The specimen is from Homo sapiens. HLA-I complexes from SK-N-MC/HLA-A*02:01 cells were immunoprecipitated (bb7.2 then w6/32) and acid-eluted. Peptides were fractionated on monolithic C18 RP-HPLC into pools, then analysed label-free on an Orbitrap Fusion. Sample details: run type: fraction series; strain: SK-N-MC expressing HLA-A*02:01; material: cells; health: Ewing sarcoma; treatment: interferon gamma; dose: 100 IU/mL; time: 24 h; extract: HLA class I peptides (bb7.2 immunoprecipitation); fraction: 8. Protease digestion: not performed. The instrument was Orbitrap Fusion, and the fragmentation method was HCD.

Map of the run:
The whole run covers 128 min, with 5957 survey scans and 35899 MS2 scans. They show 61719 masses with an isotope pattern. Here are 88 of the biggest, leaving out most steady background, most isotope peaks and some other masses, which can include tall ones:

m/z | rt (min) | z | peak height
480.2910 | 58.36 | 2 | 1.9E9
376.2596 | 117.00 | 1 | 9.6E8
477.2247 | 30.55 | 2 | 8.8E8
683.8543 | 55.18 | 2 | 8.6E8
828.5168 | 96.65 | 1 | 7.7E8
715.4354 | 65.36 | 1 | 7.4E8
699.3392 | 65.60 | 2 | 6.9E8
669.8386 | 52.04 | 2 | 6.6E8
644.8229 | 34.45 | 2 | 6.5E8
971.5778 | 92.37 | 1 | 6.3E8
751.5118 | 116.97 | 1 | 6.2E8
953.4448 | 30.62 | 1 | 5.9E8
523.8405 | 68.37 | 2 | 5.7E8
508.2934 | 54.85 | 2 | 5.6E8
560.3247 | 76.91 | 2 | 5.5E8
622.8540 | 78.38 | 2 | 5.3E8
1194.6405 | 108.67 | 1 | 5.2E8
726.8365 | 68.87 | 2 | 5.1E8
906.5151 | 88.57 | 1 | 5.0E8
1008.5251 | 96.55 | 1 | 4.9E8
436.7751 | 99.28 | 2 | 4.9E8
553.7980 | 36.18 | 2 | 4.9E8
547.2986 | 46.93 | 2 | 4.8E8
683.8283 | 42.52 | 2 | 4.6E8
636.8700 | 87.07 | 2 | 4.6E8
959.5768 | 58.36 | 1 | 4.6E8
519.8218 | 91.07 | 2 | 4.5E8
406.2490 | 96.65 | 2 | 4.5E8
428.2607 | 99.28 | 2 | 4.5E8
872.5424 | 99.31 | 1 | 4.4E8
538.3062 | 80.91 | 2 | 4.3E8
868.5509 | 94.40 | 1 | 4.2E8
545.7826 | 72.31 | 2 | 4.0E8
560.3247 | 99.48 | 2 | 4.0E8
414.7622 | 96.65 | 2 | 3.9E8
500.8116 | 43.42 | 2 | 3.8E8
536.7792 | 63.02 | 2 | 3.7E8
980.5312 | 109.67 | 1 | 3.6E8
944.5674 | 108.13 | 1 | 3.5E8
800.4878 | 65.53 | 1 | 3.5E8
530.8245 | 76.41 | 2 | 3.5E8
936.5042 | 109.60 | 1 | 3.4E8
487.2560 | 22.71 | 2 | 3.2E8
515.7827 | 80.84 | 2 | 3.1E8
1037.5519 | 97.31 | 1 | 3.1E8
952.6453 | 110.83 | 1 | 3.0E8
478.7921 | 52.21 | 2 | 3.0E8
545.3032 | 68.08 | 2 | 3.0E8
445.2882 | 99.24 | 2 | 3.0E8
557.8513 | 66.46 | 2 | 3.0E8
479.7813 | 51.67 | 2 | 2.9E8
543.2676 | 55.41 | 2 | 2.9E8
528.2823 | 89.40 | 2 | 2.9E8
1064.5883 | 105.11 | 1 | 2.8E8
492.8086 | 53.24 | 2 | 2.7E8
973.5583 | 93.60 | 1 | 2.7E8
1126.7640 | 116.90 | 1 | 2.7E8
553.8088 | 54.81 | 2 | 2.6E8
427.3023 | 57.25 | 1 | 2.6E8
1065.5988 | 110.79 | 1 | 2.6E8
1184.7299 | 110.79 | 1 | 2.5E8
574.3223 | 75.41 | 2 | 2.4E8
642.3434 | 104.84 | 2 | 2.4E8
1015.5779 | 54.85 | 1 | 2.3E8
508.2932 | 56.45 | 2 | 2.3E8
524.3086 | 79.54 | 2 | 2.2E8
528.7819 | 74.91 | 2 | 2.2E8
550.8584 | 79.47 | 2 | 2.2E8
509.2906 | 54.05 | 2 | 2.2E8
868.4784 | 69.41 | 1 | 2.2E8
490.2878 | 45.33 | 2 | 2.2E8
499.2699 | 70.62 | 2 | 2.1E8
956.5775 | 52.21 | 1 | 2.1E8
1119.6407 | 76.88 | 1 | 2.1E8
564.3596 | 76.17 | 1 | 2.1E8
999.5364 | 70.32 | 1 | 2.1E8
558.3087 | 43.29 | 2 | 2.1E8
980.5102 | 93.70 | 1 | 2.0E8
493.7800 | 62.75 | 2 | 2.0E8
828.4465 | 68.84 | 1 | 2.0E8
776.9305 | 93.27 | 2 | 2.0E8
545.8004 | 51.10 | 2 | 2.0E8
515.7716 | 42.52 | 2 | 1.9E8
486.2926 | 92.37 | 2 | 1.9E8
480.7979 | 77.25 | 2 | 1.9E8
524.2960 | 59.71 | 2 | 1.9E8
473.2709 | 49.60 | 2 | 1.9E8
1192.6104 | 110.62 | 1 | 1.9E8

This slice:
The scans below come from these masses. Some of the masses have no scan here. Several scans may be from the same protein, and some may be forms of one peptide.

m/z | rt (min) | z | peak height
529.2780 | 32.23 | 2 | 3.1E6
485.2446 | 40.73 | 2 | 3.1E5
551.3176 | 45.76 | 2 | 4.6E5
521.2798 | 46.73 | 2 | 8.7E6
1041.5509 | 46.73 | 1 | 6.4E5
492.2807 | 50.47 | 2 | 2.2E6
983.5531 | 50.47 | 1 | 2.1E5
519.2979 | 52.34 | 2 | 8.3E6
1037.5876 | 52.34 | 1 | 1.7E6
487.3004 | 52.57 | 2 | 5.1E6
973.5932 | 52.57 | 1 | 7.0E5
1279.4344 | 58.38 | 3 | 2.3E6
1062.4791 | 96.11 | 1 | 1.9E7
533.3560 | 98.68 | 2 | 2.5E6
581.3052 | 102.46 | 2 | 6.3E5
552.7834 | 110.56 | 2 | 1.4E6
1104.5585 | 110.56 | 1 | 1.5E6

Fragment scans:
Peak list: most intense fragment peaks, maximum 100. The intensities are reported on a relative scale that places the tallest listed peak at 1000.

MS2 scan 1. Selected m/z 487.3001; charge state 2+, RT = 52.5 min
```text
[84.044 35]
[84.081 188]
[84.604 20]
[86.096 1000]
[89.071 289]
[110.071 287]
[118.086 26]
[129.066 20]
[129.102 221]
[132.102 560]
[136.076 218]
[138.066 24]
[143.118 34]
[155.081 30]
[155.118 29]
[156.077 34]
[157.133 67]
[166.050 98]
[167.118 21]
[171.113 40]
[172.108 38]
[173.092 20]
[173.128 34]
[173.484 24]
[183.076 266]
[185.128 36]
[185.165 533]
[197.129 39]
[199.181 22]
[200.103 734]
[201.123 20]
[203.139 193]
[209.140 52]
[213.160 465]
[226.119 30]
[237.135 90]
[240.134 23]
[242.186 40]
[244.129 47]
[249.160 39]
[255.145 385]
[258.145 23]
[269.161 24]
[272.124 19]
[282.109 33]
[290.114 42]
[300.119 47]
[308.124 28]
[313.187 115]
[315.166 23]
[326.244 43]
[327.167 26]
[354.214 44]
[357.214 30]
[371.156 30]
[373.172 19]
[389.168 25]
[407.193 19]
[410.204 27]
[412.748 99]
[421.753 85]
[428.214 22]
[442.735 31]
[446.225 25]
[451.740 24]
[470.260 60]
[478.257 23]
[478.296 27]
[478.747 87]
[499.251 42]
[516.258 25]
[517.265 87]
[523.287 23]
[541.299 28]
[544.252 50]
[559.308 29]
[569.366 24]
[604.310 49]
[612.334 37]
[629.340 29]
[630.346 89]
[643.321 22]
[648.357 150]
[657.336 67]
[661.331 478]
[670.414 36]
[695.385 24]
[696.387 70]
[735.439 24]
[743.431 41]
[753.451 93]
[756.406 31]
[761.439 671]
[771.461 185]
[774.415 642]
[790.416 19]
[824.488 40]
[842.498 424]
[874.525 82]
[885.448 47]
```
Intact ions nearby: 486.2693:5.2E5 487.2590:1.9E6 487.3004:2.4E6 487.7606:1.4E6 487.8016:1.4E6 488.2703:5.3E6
Assignment: VLIKDTTAL, 99%
Peak assignments: 86.096 (imm L/I), 761.439 (y7+), 132.102 (y1+), 185.165 (a2+), 213.160 (b2+), 842.498 (b8+), 203.139 (y2+), 84.081 (imm K-NH3), 771.461 (b7+), 648.357 (y6+), 412.748 (b8-H2O++), 753.451 (b7-H2O+), 630.346 (y6-H2O+), 421.753 (b8++), 874.525 (y8+), 244.129 (internal-KD), 326.244 (b3+), 743.431 (y7-H2O+), 824.488 (b8-H2O+), 242.186 (internal-IK), 670.414 (b6+), 185.128 (y2-H2O+), 357.214 (internal-IKD), 155.081 (internal-TA-H2O), 478.296 (parent-H2O++), 446.225 (internal-KDTT), 389.168 (internal-DTTA), 569.366 (b5+), 173.092 (internal-TA)
Probable second peptide in the scan: AQIGSYVHV [z=2] - 118.086 (y1+), 200.103 (b2+), 255.145 (y2+), 313.187 (b3+), 354.214 (y3+), 604.310 (y5+), 661.331 (y6+), 774.415 (y7+)

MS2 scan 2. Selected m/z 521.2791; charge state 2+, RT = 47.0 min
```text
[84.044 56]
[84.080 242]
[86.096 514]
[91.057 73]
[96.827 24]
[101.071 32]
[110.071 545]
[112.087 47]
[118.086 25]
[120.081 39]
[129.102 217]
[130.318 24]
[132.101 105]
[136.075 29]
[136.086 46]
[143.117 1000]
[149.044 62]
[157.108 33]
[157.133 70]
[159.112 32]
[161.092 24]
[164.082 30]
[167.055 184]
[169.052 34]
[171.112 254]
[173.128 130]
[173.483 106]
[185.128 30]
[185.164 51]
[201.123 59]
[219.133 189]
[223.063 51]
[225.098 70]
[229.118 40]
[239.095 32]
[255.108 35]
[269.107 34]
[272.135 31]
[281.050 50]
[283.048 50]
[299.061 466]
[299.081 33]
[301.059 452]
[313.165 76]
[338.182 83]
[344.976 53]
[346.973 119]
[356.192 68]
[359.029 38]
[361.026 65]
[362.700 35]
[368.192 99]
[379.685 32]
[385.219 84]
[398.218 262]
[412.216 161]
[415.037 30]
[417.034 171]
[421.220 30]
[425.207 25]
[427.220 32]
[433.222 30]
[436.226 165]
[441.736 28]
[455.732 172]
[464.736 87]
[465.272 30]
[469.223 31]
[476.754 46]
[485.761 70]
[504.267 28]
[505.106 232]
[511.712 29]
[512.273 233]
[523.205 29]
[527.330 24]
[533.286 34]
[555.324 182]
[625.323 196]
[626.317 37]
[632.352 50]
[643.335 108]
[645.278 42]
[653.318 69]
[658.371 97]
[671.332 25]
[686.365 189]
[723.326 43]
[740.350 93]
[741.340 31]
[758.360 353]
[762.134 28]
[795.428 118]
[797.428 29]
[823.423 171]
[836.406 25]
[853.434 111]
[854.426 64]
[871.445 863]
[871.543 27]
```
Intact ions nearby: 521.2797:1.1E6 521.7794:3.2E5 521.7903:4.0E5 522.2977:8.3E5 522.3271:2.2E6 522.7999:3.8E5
Assignment: AVLDRMHSL, 99%
Peak assignments: 143.117 (a2+), 871.445 (y7+), 110.071 (imm H), 86.096 (imm L/I), 758.360 (y6+), 171.112 (b2+), 512.273 (parent-H2O++), 625.323 (y5-H2O+), 686.365 (b6+), 219.133 (y2+), 555.324 (b5+), 455.732 (b8++), 823.423 (b7+), 436.226 (y7++), 412.216 (b7++), 795.428 (a7+), 853.434 (y7-H2O+), 643.335 (y5+), 132.101 (y1+), 658.371 (a6+), 740.350 (y6-H2O+), 385.219 (internal-LDR), 338.182 (y3-H2O+), 313.165 (y5-H2O++), 485.761 (y8++), 225.098 (internal-HS), 356.192 (y3+), 854.426 (y7-NH3+), 201.123 (y2-H2O+), 112.087 (imm R-NH3), 476.754 (y8-H2O++), 229.118 (internal-LD), 269.107 (internal-MH), 379.685 (y6++), 427.220 (y7-H2O++), 741.340 (y6-NH3+), 272.135 (internal-DR), 469.223 (y4-H2O+), 425.207 (internal-RMH), 527.330 (a5+)

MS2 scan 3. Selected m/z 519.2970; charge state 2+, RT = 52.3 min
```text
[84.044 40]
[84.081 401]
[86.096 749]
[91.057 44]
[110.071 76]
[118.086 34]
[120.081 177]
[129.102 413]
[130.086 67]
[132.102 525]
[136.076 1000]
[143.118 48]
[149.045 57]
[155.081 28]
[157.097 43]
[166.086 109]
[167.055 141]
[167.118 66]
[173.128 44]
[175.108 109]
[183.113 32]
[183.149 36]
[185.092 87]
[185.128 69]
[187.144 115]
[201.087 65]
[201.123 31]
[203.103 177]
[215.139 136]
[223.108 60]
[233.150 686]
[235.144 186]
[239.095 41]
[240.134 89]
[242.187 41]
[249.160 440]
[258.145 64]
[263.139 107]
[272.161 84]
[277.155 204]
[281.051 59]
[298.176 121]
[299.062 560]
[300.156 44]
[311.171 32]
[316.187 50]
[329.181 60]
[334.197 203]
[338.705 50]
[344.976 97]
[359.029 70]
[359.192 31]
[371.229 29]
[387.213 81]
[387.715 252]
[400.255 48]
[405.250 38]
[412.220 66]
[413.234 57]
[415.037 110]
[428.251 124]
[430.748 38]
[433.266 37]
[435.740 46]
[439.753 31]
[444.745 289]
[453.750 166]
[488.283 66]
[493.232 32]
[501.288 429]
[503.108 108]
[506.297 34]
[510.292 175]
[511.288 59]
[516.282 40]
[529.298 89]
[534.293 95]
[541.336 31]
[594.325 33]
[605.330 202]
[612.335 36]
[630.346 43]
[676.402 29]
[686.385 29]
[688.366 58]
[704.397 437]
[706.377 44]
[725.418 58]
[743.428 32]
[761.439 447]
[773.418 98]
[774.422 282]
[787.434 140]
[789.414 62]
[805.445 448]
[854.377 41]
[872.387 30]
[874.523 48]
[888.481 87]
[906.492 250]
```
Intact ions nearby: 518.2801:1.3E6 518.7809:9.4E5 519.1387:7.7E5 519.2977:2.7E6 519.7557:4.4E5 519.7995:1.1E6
Assignment: YLKEAVTTL, 99%
Peak assignments: 136.076 (imm Y), 86.096 (imm L/I), 233.150 (y2+), 132.102 (y1+), 805.445 (b7+), 761.439 (y7+), 249.160 (a2+), 704.397 (b6+), 84.081 (imm K-NH3), 444.745 (b8-H2O++), 906.492 (b8+), 277.155 (b2+), 334.197 (y3+), 605.330 (b5+), 203.103 (internal-TT), 510.292 (parent-H2O++), 453.750 (b8++), 787.434 (b7-H2O+), 215.139 (y2-H2O+), 428.251 (internal-KEAV), 175.108 (internal-TT-CO), 534.293 (b4+), 240.134 (internal-KE-H2O), 888.481 (b8-H2O+), 185.092 (internal-TT-H2O), 272.161 (internal-AVT), 201.087 (internal-EA), 258.145 (internal-KE), 329.181 (internal-KEA), 316.187 (y3-H2O+), 874.523 (y8+), 300.156 (internal-EAV), 173.128 (internal-VT-CO), 242.187 (internal-LK), 84.044 (imm E-H2O), 516.282 (b4-H2O+), 405.250 (b3+), 433.266 (y4+), 506.297 (a4+), 743.428 (y7-H2O+), 311.171 (internal-KEA-H2O), 183.113 (internal-VT-H2O), 201.123 (internal-VT), 676.402 (a6+), 686.385 (b6-H2O+), 371.229 (internal-LKE)

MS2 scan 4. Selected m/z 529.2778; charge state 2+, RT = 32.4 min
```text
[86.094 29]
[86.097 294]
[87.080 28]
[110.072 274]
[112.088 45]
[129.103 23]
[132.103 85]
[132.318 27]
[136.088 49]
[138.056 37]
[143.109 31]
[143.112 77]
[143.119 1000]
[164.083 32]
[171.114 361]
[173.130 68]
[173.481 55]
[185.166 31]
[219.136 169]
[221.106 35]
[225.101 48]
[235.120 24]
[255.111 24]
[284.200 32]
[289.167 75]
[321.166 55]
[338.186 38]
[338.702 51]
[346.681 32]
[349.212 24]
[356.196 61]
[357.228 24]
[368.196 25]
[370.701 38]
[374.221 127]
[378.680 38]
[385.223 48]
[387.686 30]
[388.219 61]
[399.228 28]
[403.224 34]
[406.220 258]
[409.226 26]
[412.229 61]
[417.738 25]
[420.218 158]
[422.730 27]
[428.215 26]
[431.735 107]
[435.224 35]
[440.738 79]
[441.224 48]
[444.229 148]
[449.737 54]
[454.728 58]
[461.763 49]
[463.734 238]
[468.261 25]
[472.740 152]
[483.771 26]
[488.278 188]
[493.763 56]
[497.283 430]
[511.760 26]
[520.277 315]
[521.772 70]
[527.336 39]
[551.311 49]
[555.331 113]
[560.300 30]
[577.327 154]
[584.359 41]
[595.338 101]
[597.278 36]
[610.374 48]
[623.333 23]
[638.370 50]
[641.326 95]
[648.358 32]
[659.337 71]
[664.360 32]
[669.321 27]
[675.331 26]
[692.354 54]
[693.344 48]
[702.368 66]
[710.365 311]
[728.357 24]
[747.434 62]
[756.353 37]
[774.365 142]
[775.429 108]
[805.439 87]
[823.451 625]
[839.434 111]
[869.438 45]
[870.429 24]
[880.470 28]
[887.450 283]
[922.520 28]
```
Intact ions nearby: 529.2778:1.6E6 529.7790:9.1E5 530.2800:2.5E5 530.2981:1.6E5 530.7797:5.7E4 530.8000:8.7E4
Against scan 2, this peptide measures about 16.00 Da heavier. Shared peaks include scan 2's b2+, b5+, y1+, y2+ and y3+. Shifted by that mass, divided by the ion's charge: that scan's b6+ to 702.368, b7+ to 839.434, b7++ to 420.218, b8++ to 463.734, y5+ to 659.337.
Assignment: AVLDRM[+15.9949]HSL, 99%
Peak assignments: 143.119 (a2+), 823.451 (y7-CH4SO+), 497.283 (parent-CH4SO++), 171.114 (b2+), 520.277 (parent-H2O++), 710.365 (y6-CH4SO+), 86.097 (imm L/I), 887.450 (y7+), 110.072 (imm H), 463.734 (b8++), 219.136 (y2+), 420.218 (b7++), 444.229 (y7++), 774.365 (y6+), 555.331 (b5+), 839.434 (b7+), 775.429 (b7-CH4SO+), 595.338 (y5-CH4SO+), 641.326 (y5-H2O+), 132.103 (y1+), 659.337 (y5+), 702.368 (b6+), 412.229 (y7-CH4SO++), 356.196 (y3+), 454.728 (b8-H2O++), 493.763 (y8++), 321.166 (y5-H2O++), 638.370 (b6-CH4SO+), 461.763 (y8-CH4SO++), 225.101 (internal-HS), 385.223 (internal-LDR), 112.088 (imm R-NH3), 869.438 (y7-H2O+), 527.336 (a5+), 378.680 (y6-H2O++), 338.186 (y3-H2O+), 756.353 (y6-H2O+), 435.224 (y7-H2O++), 284.200 (b3+), 387.686 (y6++), 399.228 (b4+), 922.520 (y8-CH4SO+), 870.429 (y7-NH3+)

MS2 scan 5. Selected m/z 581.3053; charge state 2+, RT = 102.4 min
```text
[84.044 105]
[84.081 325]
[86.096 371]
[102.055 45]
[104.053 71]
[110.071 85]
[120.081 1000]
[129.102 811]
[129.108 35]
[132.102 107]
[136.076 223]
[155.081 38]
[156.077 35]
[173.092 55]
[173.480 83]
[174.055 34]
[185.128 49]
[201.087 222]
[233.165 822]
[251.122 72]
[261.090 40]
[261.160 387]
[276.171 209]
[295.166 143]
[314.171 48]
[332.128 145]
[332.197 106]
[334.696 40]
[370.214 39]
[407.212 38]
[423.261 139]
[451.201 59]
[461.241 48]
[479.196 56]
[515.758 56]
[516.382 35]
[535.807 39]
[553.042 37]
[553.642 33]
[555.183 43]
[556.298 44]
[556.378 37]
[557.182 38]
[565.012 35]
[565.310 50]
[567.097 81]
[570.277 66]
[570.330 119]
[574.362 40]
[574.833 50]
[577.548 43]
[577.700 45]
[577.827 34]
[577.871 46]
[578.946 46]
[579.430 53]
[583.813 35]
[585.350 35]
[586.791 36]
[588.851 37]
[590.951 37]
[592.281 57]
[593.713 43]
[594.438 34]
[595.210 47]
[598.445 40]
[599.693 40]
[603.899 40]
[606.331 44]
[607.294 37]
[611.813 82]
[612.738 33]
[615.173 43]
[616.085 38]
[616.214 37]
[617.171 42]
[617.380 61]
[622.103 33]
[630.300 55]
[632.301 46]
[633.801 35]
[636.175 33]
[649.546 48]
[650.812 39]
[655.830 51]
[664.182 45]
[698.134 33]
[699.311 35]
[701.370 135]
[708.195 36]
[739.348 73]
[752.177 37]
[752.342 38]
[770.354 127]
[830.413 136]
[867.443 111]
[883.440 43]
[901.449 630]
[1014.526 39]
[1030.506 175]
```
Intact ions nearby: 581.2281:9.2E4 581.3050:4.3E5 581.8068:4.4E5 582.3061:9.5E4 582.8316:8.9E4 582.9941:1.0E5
Assignment: FLAEMFKYL, 99%
Peak assignments: 120.081 (imm F), 233.165 (a2+), 901.449 (y7+), 261.160 (b2+), 86.096 (imm L/I), 84.081 (imm K-NH3), 136.076 (imm Y), 201.087 (internal-AE), 276.171 (internal-FK), 1030.506 (b8+), 332.128 (internal-AEM), 295.166 (y2+), 423.261 (y3+), 830.413 (y6+), 701.370 (y5+), 570.330 (y4+), 867.443 (b7+), 132.102 (y1+), 332.197 (b3+), 84.044 (imm E-H2O), 739.348 (b6+), 104.053 (imm M), 570.277 (internal-MFKY), 592.281 (b5+), 479.196 (internal-AEMF), 515.758 (b8++), 173.092 (internal-AE-CO), 185.128 (internal-LA), 461.241 (b4+), 314.171 (internal-LAE), 102.055 (imm E), 883.440 (y7-H2O+), 261.090 (internal-EM), 1014.526 (y8+), 407.212 (internal-MFK)

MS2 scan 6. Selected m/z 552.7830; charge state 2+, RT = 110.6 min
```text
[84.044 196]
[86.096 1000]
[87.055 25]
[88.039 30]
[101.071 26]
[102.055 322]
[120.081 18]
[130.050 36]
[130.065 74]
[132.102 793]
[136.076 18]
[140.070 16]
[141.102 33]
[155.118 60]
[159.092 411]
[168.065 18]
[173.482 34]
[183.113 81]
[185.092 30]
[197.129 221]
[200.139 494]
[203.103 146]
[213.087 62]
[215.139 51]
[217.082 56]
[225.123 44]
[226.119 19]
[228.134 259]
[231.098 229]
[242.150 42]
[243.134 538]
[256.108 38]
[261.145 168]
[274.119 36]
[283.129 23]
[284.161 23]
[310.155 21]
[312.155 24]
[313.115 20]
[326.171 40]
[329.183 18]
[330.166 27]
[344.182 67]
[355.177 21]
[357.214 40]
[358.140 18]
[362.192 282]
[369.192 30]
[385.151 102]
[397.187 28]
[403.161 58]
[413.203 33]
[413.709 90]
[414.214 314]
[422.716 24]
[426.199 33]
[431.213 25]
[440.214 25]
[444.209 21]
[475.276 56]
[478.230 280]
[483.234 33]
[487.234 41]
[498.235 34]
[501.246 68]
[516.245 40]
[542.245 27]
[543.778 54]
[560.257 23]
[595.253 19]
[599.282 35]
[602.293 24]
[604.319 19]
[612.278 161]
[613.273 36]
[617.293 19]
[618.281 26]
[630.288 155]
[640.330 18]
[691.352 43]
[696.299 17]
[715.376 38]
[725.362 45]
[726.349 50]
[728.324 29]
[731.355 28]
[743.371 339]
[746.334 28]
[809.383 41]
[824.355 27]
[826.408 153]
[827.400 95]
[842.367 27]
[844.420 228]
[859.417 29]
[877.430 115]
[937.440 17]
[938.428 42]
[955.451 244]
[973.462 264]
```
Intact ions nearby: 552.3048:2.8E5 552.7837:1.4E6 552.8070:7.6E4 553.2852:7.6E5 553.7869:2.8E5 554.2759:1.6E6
Assignment: NLWSEITEL, 99%
Peak assignments: 86.096 (imm L/I), 132.102 (y1+), 243.134 (y2-H2O+), 200.139 (a2+), 159.092 (imm W), 743.371 (b6+), 102.055 (imm E), 414.214 (b3+), 362.192 (y3+), 973.462 (b8+), 228.134 (b2+), 955.451 (b8-H2O+), 231.098 (internal-TE), 844.420 (b7+), 197.129 (internal-IT-H2O), 84.044 (imm E-H2O), 261.145 (y2+), 612.278 (b5-H2O+), 630.288 (b5+), 826.408 (b7-H2O+), 203.103 (internal-TE-CO), 877.430 (y7+), 385.151 (internal-WSE-H2O), 827.400 (b7-NH3+), 501.246 (b4+), 344.182 (y3-H2O+), 213.087 (internal-TE-H2O), 403.161 (internal-WSE), 217.082 (internal-SE), 475.276 (y4+), 543.778 (parent-H2O++), 215.139 (internal-IT), 726.349 (b6-NH3+), 725.362 (b6-H2O+), 691.352 (y6+), 516.245 (internal-LWSE), 256.108 (internal-WS-H2O), 715.376 (a6+), 274.119 (internal-WS), 483.234 (b4-H2O+), 859.417 (y7-H2O+), 397.187 (b3-NH3+), 330.166 (internal-SEI), 431.213 (internal-SEIT), 87.055 (a1+), 312.155 (internal-SEI-H2O), 602.293 (a5+), 604.319 (y5+)

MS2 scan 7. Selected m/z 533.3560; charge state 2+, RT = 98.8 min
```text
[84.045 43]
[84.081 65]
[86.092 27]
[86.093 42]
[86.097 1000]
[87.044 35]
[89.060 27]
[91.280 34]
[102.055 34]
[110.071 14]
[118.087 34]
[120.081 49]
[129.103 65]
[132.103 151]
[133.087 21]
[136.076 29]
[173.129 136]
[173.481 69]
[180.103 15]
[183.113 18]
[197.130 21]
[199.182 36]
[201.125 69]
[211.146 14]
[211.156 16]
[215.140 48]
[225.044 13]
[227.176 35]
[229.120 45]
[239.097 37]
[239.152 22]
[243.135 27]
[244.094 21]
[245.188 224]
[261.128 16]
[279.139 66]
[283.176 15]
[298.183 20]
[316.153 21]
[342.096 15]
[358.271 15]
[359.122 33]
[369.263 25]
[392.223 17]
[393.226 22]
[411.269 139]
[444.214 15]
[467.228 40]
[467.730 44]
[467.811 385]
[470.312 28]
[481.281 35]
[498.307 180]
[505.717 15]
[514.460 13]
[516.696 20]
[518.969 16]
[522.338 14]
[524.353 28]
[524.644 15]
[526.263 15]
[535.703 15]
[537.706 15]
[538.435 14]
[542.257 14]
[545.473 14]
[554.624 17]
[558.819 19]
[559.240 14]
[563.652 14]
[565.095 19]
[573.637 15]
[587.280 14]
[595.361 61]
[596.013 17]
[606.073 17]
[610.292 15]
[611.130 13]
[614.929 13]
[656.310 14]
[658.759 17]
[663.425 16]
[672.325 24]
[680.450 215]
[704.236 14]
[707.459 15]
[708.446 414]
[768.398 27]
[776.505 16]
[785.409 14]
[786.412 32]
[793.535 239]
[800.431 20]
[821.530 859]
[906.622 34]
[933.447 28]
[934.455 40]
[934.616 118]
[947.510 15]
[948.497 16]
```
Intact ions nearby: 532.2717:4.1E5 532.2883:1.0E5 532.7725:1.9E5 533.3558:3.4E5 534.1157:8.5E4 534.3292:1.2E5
Assignment: RVLEPLLLL, 98%
Peak assignments: 86.097 (imm L/I), 821.530 (b7+), 708.446 (b6+), 467.811 (b8++), 793.535 (a7+), 245.188 (y2+), 680.450 (a6+), 498.307 (b4+), 132.103 (y1+), 411.269 (b7++), 934.616 (b8+), 595.361 (b5+), 215.140 (internal-LE-CO), 84.045 (imm E-H2O), 227.176 (y2-H2O+), 481.281 (b4-NH3+), 102.055 (imm E), 906.622 (a8+), 524.353 (parent-H2O++), 470.312 (a4+), 243.135 (internal-LE), 369.263 (b3+), 239.152 (b2-NH3+), 298.183 (b5++), 358.271 (y3+), 211.146 (internal-PL)
Probable second peptide in the scan: SLDQDLLM[+15.9949]L [z=2] - 201.125 (b2+), 279.139 (y2+), 316.153 (b3+), 392.223 (y3+), 444.214 (b4+), 559.240 (b5+), 672.325 (b6+), 785.409 (b7+)

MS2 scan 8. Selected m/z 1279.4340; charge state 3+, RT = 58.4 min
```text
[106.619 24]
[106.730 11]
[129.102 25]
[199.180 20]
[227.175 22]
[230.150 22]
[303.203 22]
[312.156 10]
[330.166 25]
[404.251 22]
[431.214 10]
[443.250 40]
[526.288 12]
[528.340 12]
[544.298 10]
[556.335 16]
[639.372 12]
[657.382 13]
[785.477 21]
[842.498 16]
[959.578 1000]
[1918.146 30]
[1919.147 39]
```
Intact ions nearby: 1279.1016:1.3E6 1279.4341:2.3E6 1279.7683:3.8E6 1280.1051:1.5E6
Assignment: no reliable match

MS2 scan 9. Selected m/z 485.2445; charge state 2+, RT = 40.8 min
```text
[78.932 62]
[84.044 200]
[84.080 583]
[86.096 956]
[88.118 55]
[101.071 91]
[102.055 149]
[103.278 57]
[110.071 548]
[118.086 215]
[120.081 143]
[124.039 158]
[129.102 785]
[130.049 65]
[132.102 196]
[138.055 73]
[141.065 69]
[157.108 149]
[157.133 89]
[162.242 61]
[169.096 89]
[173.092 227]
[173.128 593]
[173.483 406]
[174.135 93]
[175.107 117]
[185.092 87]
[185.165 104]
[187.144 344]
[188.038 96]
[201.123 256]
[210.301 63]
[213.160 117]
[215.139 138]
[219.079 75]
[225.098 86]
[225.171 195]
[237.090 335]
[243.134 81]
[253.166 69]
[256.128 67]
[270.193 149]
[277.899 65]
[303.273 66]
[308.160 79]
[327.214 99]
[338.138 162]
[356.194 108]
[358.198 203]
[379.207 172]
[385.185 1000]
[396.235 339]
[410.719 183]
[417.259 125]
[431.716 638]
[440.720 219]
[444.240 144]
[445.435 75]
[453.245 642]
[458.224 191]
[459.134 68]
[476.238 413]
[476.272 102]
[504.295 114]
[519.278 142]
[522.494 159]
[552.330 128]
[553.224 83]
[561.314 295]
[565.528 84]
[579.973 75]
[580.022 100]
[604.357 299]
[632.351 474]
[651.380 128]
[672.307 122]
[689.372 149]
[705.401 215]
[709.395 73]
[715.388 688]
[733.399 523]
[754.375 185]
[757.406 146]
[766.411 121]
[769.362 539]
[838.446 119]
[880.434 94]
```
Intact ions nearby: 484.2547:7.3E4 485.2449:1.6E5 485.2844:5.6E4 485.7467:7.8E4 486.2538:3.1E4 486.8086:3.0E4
Assignment: RLFSGATM[+15.9949]A, 99%
Peak assignments: 86.096 (imm L/I), 715.388 (b7-H2O+), 453.245 (parent-CH4SO++), 431.716 (b8-H2O++), 733.399 (b7+), 632.351 (b6+), 476.238 (parent-H2O++), 237.090 (y2+), 604.357 (a6+), 561.314 (b5+), 173.092 (y2-CH4SO+), 440.720 (b8++), 705.401 (a7+), 358.198 (b7-H2O++), 338.138 (y3+), 270.193 (b2+), 120.081 (imm F), 417.259 (b3+), 504.295 (b4+), 880.434 (b8+), 553.224 (y6+), 219.079 (y2-H2O+), 253.166 (b2-NH3+)

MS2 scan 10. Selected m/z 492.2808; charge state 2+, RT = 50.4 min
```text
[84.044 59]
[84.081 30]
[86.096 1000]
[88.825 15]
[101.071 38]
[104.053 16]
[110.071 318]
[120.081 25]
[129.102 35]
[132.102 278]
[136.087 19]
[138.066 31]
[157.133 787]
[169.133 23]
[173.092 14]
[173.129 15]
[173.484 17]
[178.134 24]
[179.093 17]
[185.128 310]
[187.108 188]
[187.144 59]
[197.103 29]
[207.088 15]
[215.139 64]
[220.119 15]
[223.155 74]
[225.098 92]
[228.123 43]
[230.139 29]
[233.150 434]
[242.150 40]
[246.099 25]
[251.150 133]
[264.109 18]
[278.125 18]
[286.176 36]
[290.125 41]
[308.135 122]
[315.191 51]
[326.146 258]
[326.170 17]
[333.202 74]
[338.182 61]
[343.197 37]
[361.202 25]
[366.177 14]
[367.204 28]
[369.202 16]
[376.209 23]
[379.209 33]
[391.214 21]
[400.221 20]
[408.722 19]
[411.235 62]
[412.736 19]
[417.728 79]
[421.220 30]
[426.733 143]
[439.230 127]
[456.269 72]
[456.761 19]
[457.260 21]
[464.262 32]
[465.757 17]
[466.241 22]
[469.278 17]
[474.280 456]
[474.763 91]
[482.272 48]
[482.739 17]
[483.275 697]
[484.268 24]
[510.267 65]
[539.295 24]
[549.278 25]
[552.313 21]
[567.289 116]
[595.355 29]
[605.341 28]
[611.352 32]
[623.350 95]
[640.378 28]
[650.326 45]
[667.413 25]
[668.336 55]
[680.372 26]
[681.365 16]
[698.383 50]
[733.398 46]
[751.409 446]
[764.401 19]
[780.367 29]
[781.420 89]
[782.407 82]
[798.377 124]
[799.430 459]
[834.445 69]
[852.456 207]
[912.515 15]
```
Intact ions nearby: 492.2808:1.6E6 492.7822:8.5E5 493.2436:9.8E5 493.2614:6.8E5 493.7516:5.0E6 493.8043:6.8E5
Assignment: ALTSHLQTL, 99%
Peak assignments: 86.096 (imm L/I), 157.133 (a2+), 483.275 (parent-H2O++), 799.430 (y7+), 751.409 (b7+), 233.150 (y2+), 110.071 (imm H), 185.128 (b2+), 132.102 (y1+), 326.146 (internal-TSH), 852.456 (b8+), 426.733 (b8++), 251.150 (internal-HL), 439.230 (internal-LTSH), 308.135 (internal-TSH-H2O), 623.350 (b6+), 225.098 (internal-SH), 781.420 (y7-H2O+), 782.407 (y7-NH3+), 417.728 (b8-H2O++), 223.155 (internal-HL-CO), 834.445 (b8-H2O+), 510.267 (b5+), 215.139 (y2-H2O+), 338.182 (internal-SHL), 84.044 (imm Q-NH3), 698.383 (y6+), 482.272 (a5+), 733.398 (b7-H2O+), 242.150 (internal-LQ), 101.071 (imm Q), 343.197 (y3-H2O+), 286.176 (b3+), 379.209 (internal-HLQ), 611.352 (y5+), 197.103 (internal-SH-CO), 595.355 (a6+), 367.204 (b7-H2O++), 605.341 (b6-H2O+), 680.372 (y6-H2O+), 376.209 (b7++), 466.241 (internal-SHLQ), 391.214 (y7-H2O++), 457.260 (y8++ iso1), 400.221 (y7++), 456.761 (y8++), 207.088 (internal-SH-H2O), 912.515 (y8+)

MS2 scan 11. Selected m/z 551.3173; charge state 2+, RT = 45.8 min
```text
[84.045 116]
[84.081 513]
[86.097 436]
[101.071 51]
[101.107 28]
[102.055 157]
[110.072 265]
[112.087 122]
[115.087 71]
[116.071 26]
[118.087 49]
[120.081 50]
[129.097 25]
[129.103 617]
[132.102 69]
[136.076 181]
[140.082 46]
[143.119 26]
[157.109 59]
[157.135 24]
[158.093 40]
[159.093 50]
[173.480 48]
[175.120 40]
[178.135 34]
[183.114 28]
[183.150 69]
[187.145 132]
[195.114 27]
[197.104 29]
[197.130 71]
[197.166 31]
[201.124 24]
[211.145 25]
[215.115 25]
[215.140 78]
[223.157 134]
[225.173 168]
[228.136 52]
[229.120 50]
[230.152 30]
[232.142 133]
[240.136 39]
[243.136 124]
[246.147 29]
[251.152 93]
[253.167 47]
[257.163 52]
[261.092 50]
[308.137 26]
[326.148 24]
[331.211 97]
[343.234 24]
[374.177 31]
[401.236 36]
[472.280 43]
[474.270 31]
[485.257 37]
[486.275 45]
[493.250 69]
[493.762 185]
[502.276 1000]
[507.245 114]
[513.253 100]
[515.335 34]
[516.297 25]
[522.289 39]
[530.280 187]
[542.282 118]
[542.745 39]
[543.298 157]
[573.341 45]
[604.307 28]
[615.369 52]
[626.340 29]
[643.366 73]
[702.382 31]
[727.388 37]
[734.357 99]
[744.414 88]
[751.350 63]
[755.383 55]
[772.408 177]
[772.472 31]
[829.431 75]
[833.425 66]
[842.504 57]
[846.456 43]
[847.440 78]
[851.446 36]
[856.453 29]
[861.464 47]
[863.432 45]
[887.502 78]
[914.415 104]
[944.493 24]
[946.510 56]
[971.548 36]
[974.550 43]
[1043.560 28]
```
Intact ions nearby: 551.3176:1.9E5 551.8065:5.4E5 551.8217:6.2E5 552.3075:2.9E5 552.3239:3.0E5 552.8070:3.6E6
Assignment: TLDEKLRNL, 45%; else something unlisted, 55%
Peak assignments: 84.081 (imm K-NH3), 86.097 (imm L/I), 102.055 (imm E), 187.145 (a2+), 112.087 (imm R-NH3), 84.045 (imm E-H2O), 215.140 (b2+), 887.502 (y7+), 197.130 (b2-H2O+), 132.102 (y1+), 228.136 (y2-H2O+), 229.120 (y2-NH3+), 515.335 (y4+), 772.472 (y6+), 246.147 (y2+), 101.107 (imm K)
Probable second peptide in the scan: RIMELEGRV [z=2] - 118.087 (y1+), 331.211 (y3+), 401.236 (b3+), 530.280 (b4+), 573.341 (y5+), 643.366 (b5+), 702.382 (y6+), 772.408 (b6+), 829.431 (b7+), 833.425 (y7+), 946.510 (y8+)

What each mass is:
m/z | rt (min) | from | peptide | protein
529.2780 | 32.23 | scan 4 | AVLDRM[+15.9949]HSL | COPA
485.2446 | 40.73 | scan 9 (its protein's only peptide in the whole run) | RLFSGATM[+15.9949]A | SLC25A10 (rests on one peptide)
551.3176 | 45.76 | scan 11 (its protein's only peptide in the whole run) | TLDEKLRNL (only a guess) | WNK3, if the peptide is right (rests on one peptide)
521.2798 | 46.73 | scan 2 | AVLDRMHSL | COPA
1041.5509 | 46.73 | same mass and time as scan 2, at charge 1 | AVLDRMHSL | COPA
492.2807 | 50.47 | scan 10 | ALTSHLQTL | DOP1A
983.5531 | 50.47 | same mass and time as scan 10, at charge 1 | ALTSHLQTL | DOP1A
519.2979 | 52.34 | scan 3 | YLKEAVTTL | LRPPRC
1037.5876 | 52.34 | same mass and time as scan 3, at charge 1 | YLKEAVTTL | LRPPRC
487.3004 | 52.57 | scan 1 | VLIKDTTAL | LRPPRC
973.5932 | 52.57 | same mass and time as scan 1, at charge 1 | VLIKDTTAL | LRPPRC
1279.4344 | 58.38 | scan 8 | unknown | -
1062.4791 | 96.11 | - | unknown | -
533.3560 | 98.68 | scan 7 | RVLEPLLLL | DOP1A
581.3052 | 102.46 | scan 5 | FLAEMFKYL | EDEM3
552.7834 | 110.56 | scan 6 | NLWSEITEL | LRPPRC
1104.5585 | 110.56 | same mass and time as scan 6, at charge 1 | NLWSEITEL | LRPPRC

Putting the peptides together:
- Scans 1, 3 and 6: 3 peptides of Leucine-rich PPR motif-containing protein, mitochondrial (LRPPRC, P42704). These scans cover residues 555-563, 779-787 and 1119-1127 of its 1394 residues.
- Scans 7 and 10: 2 peptides of Protein DOP1A (DOP1A, Q5JWR5). These scans cover residues 516-524 and 992-1000 of its 2465 residues.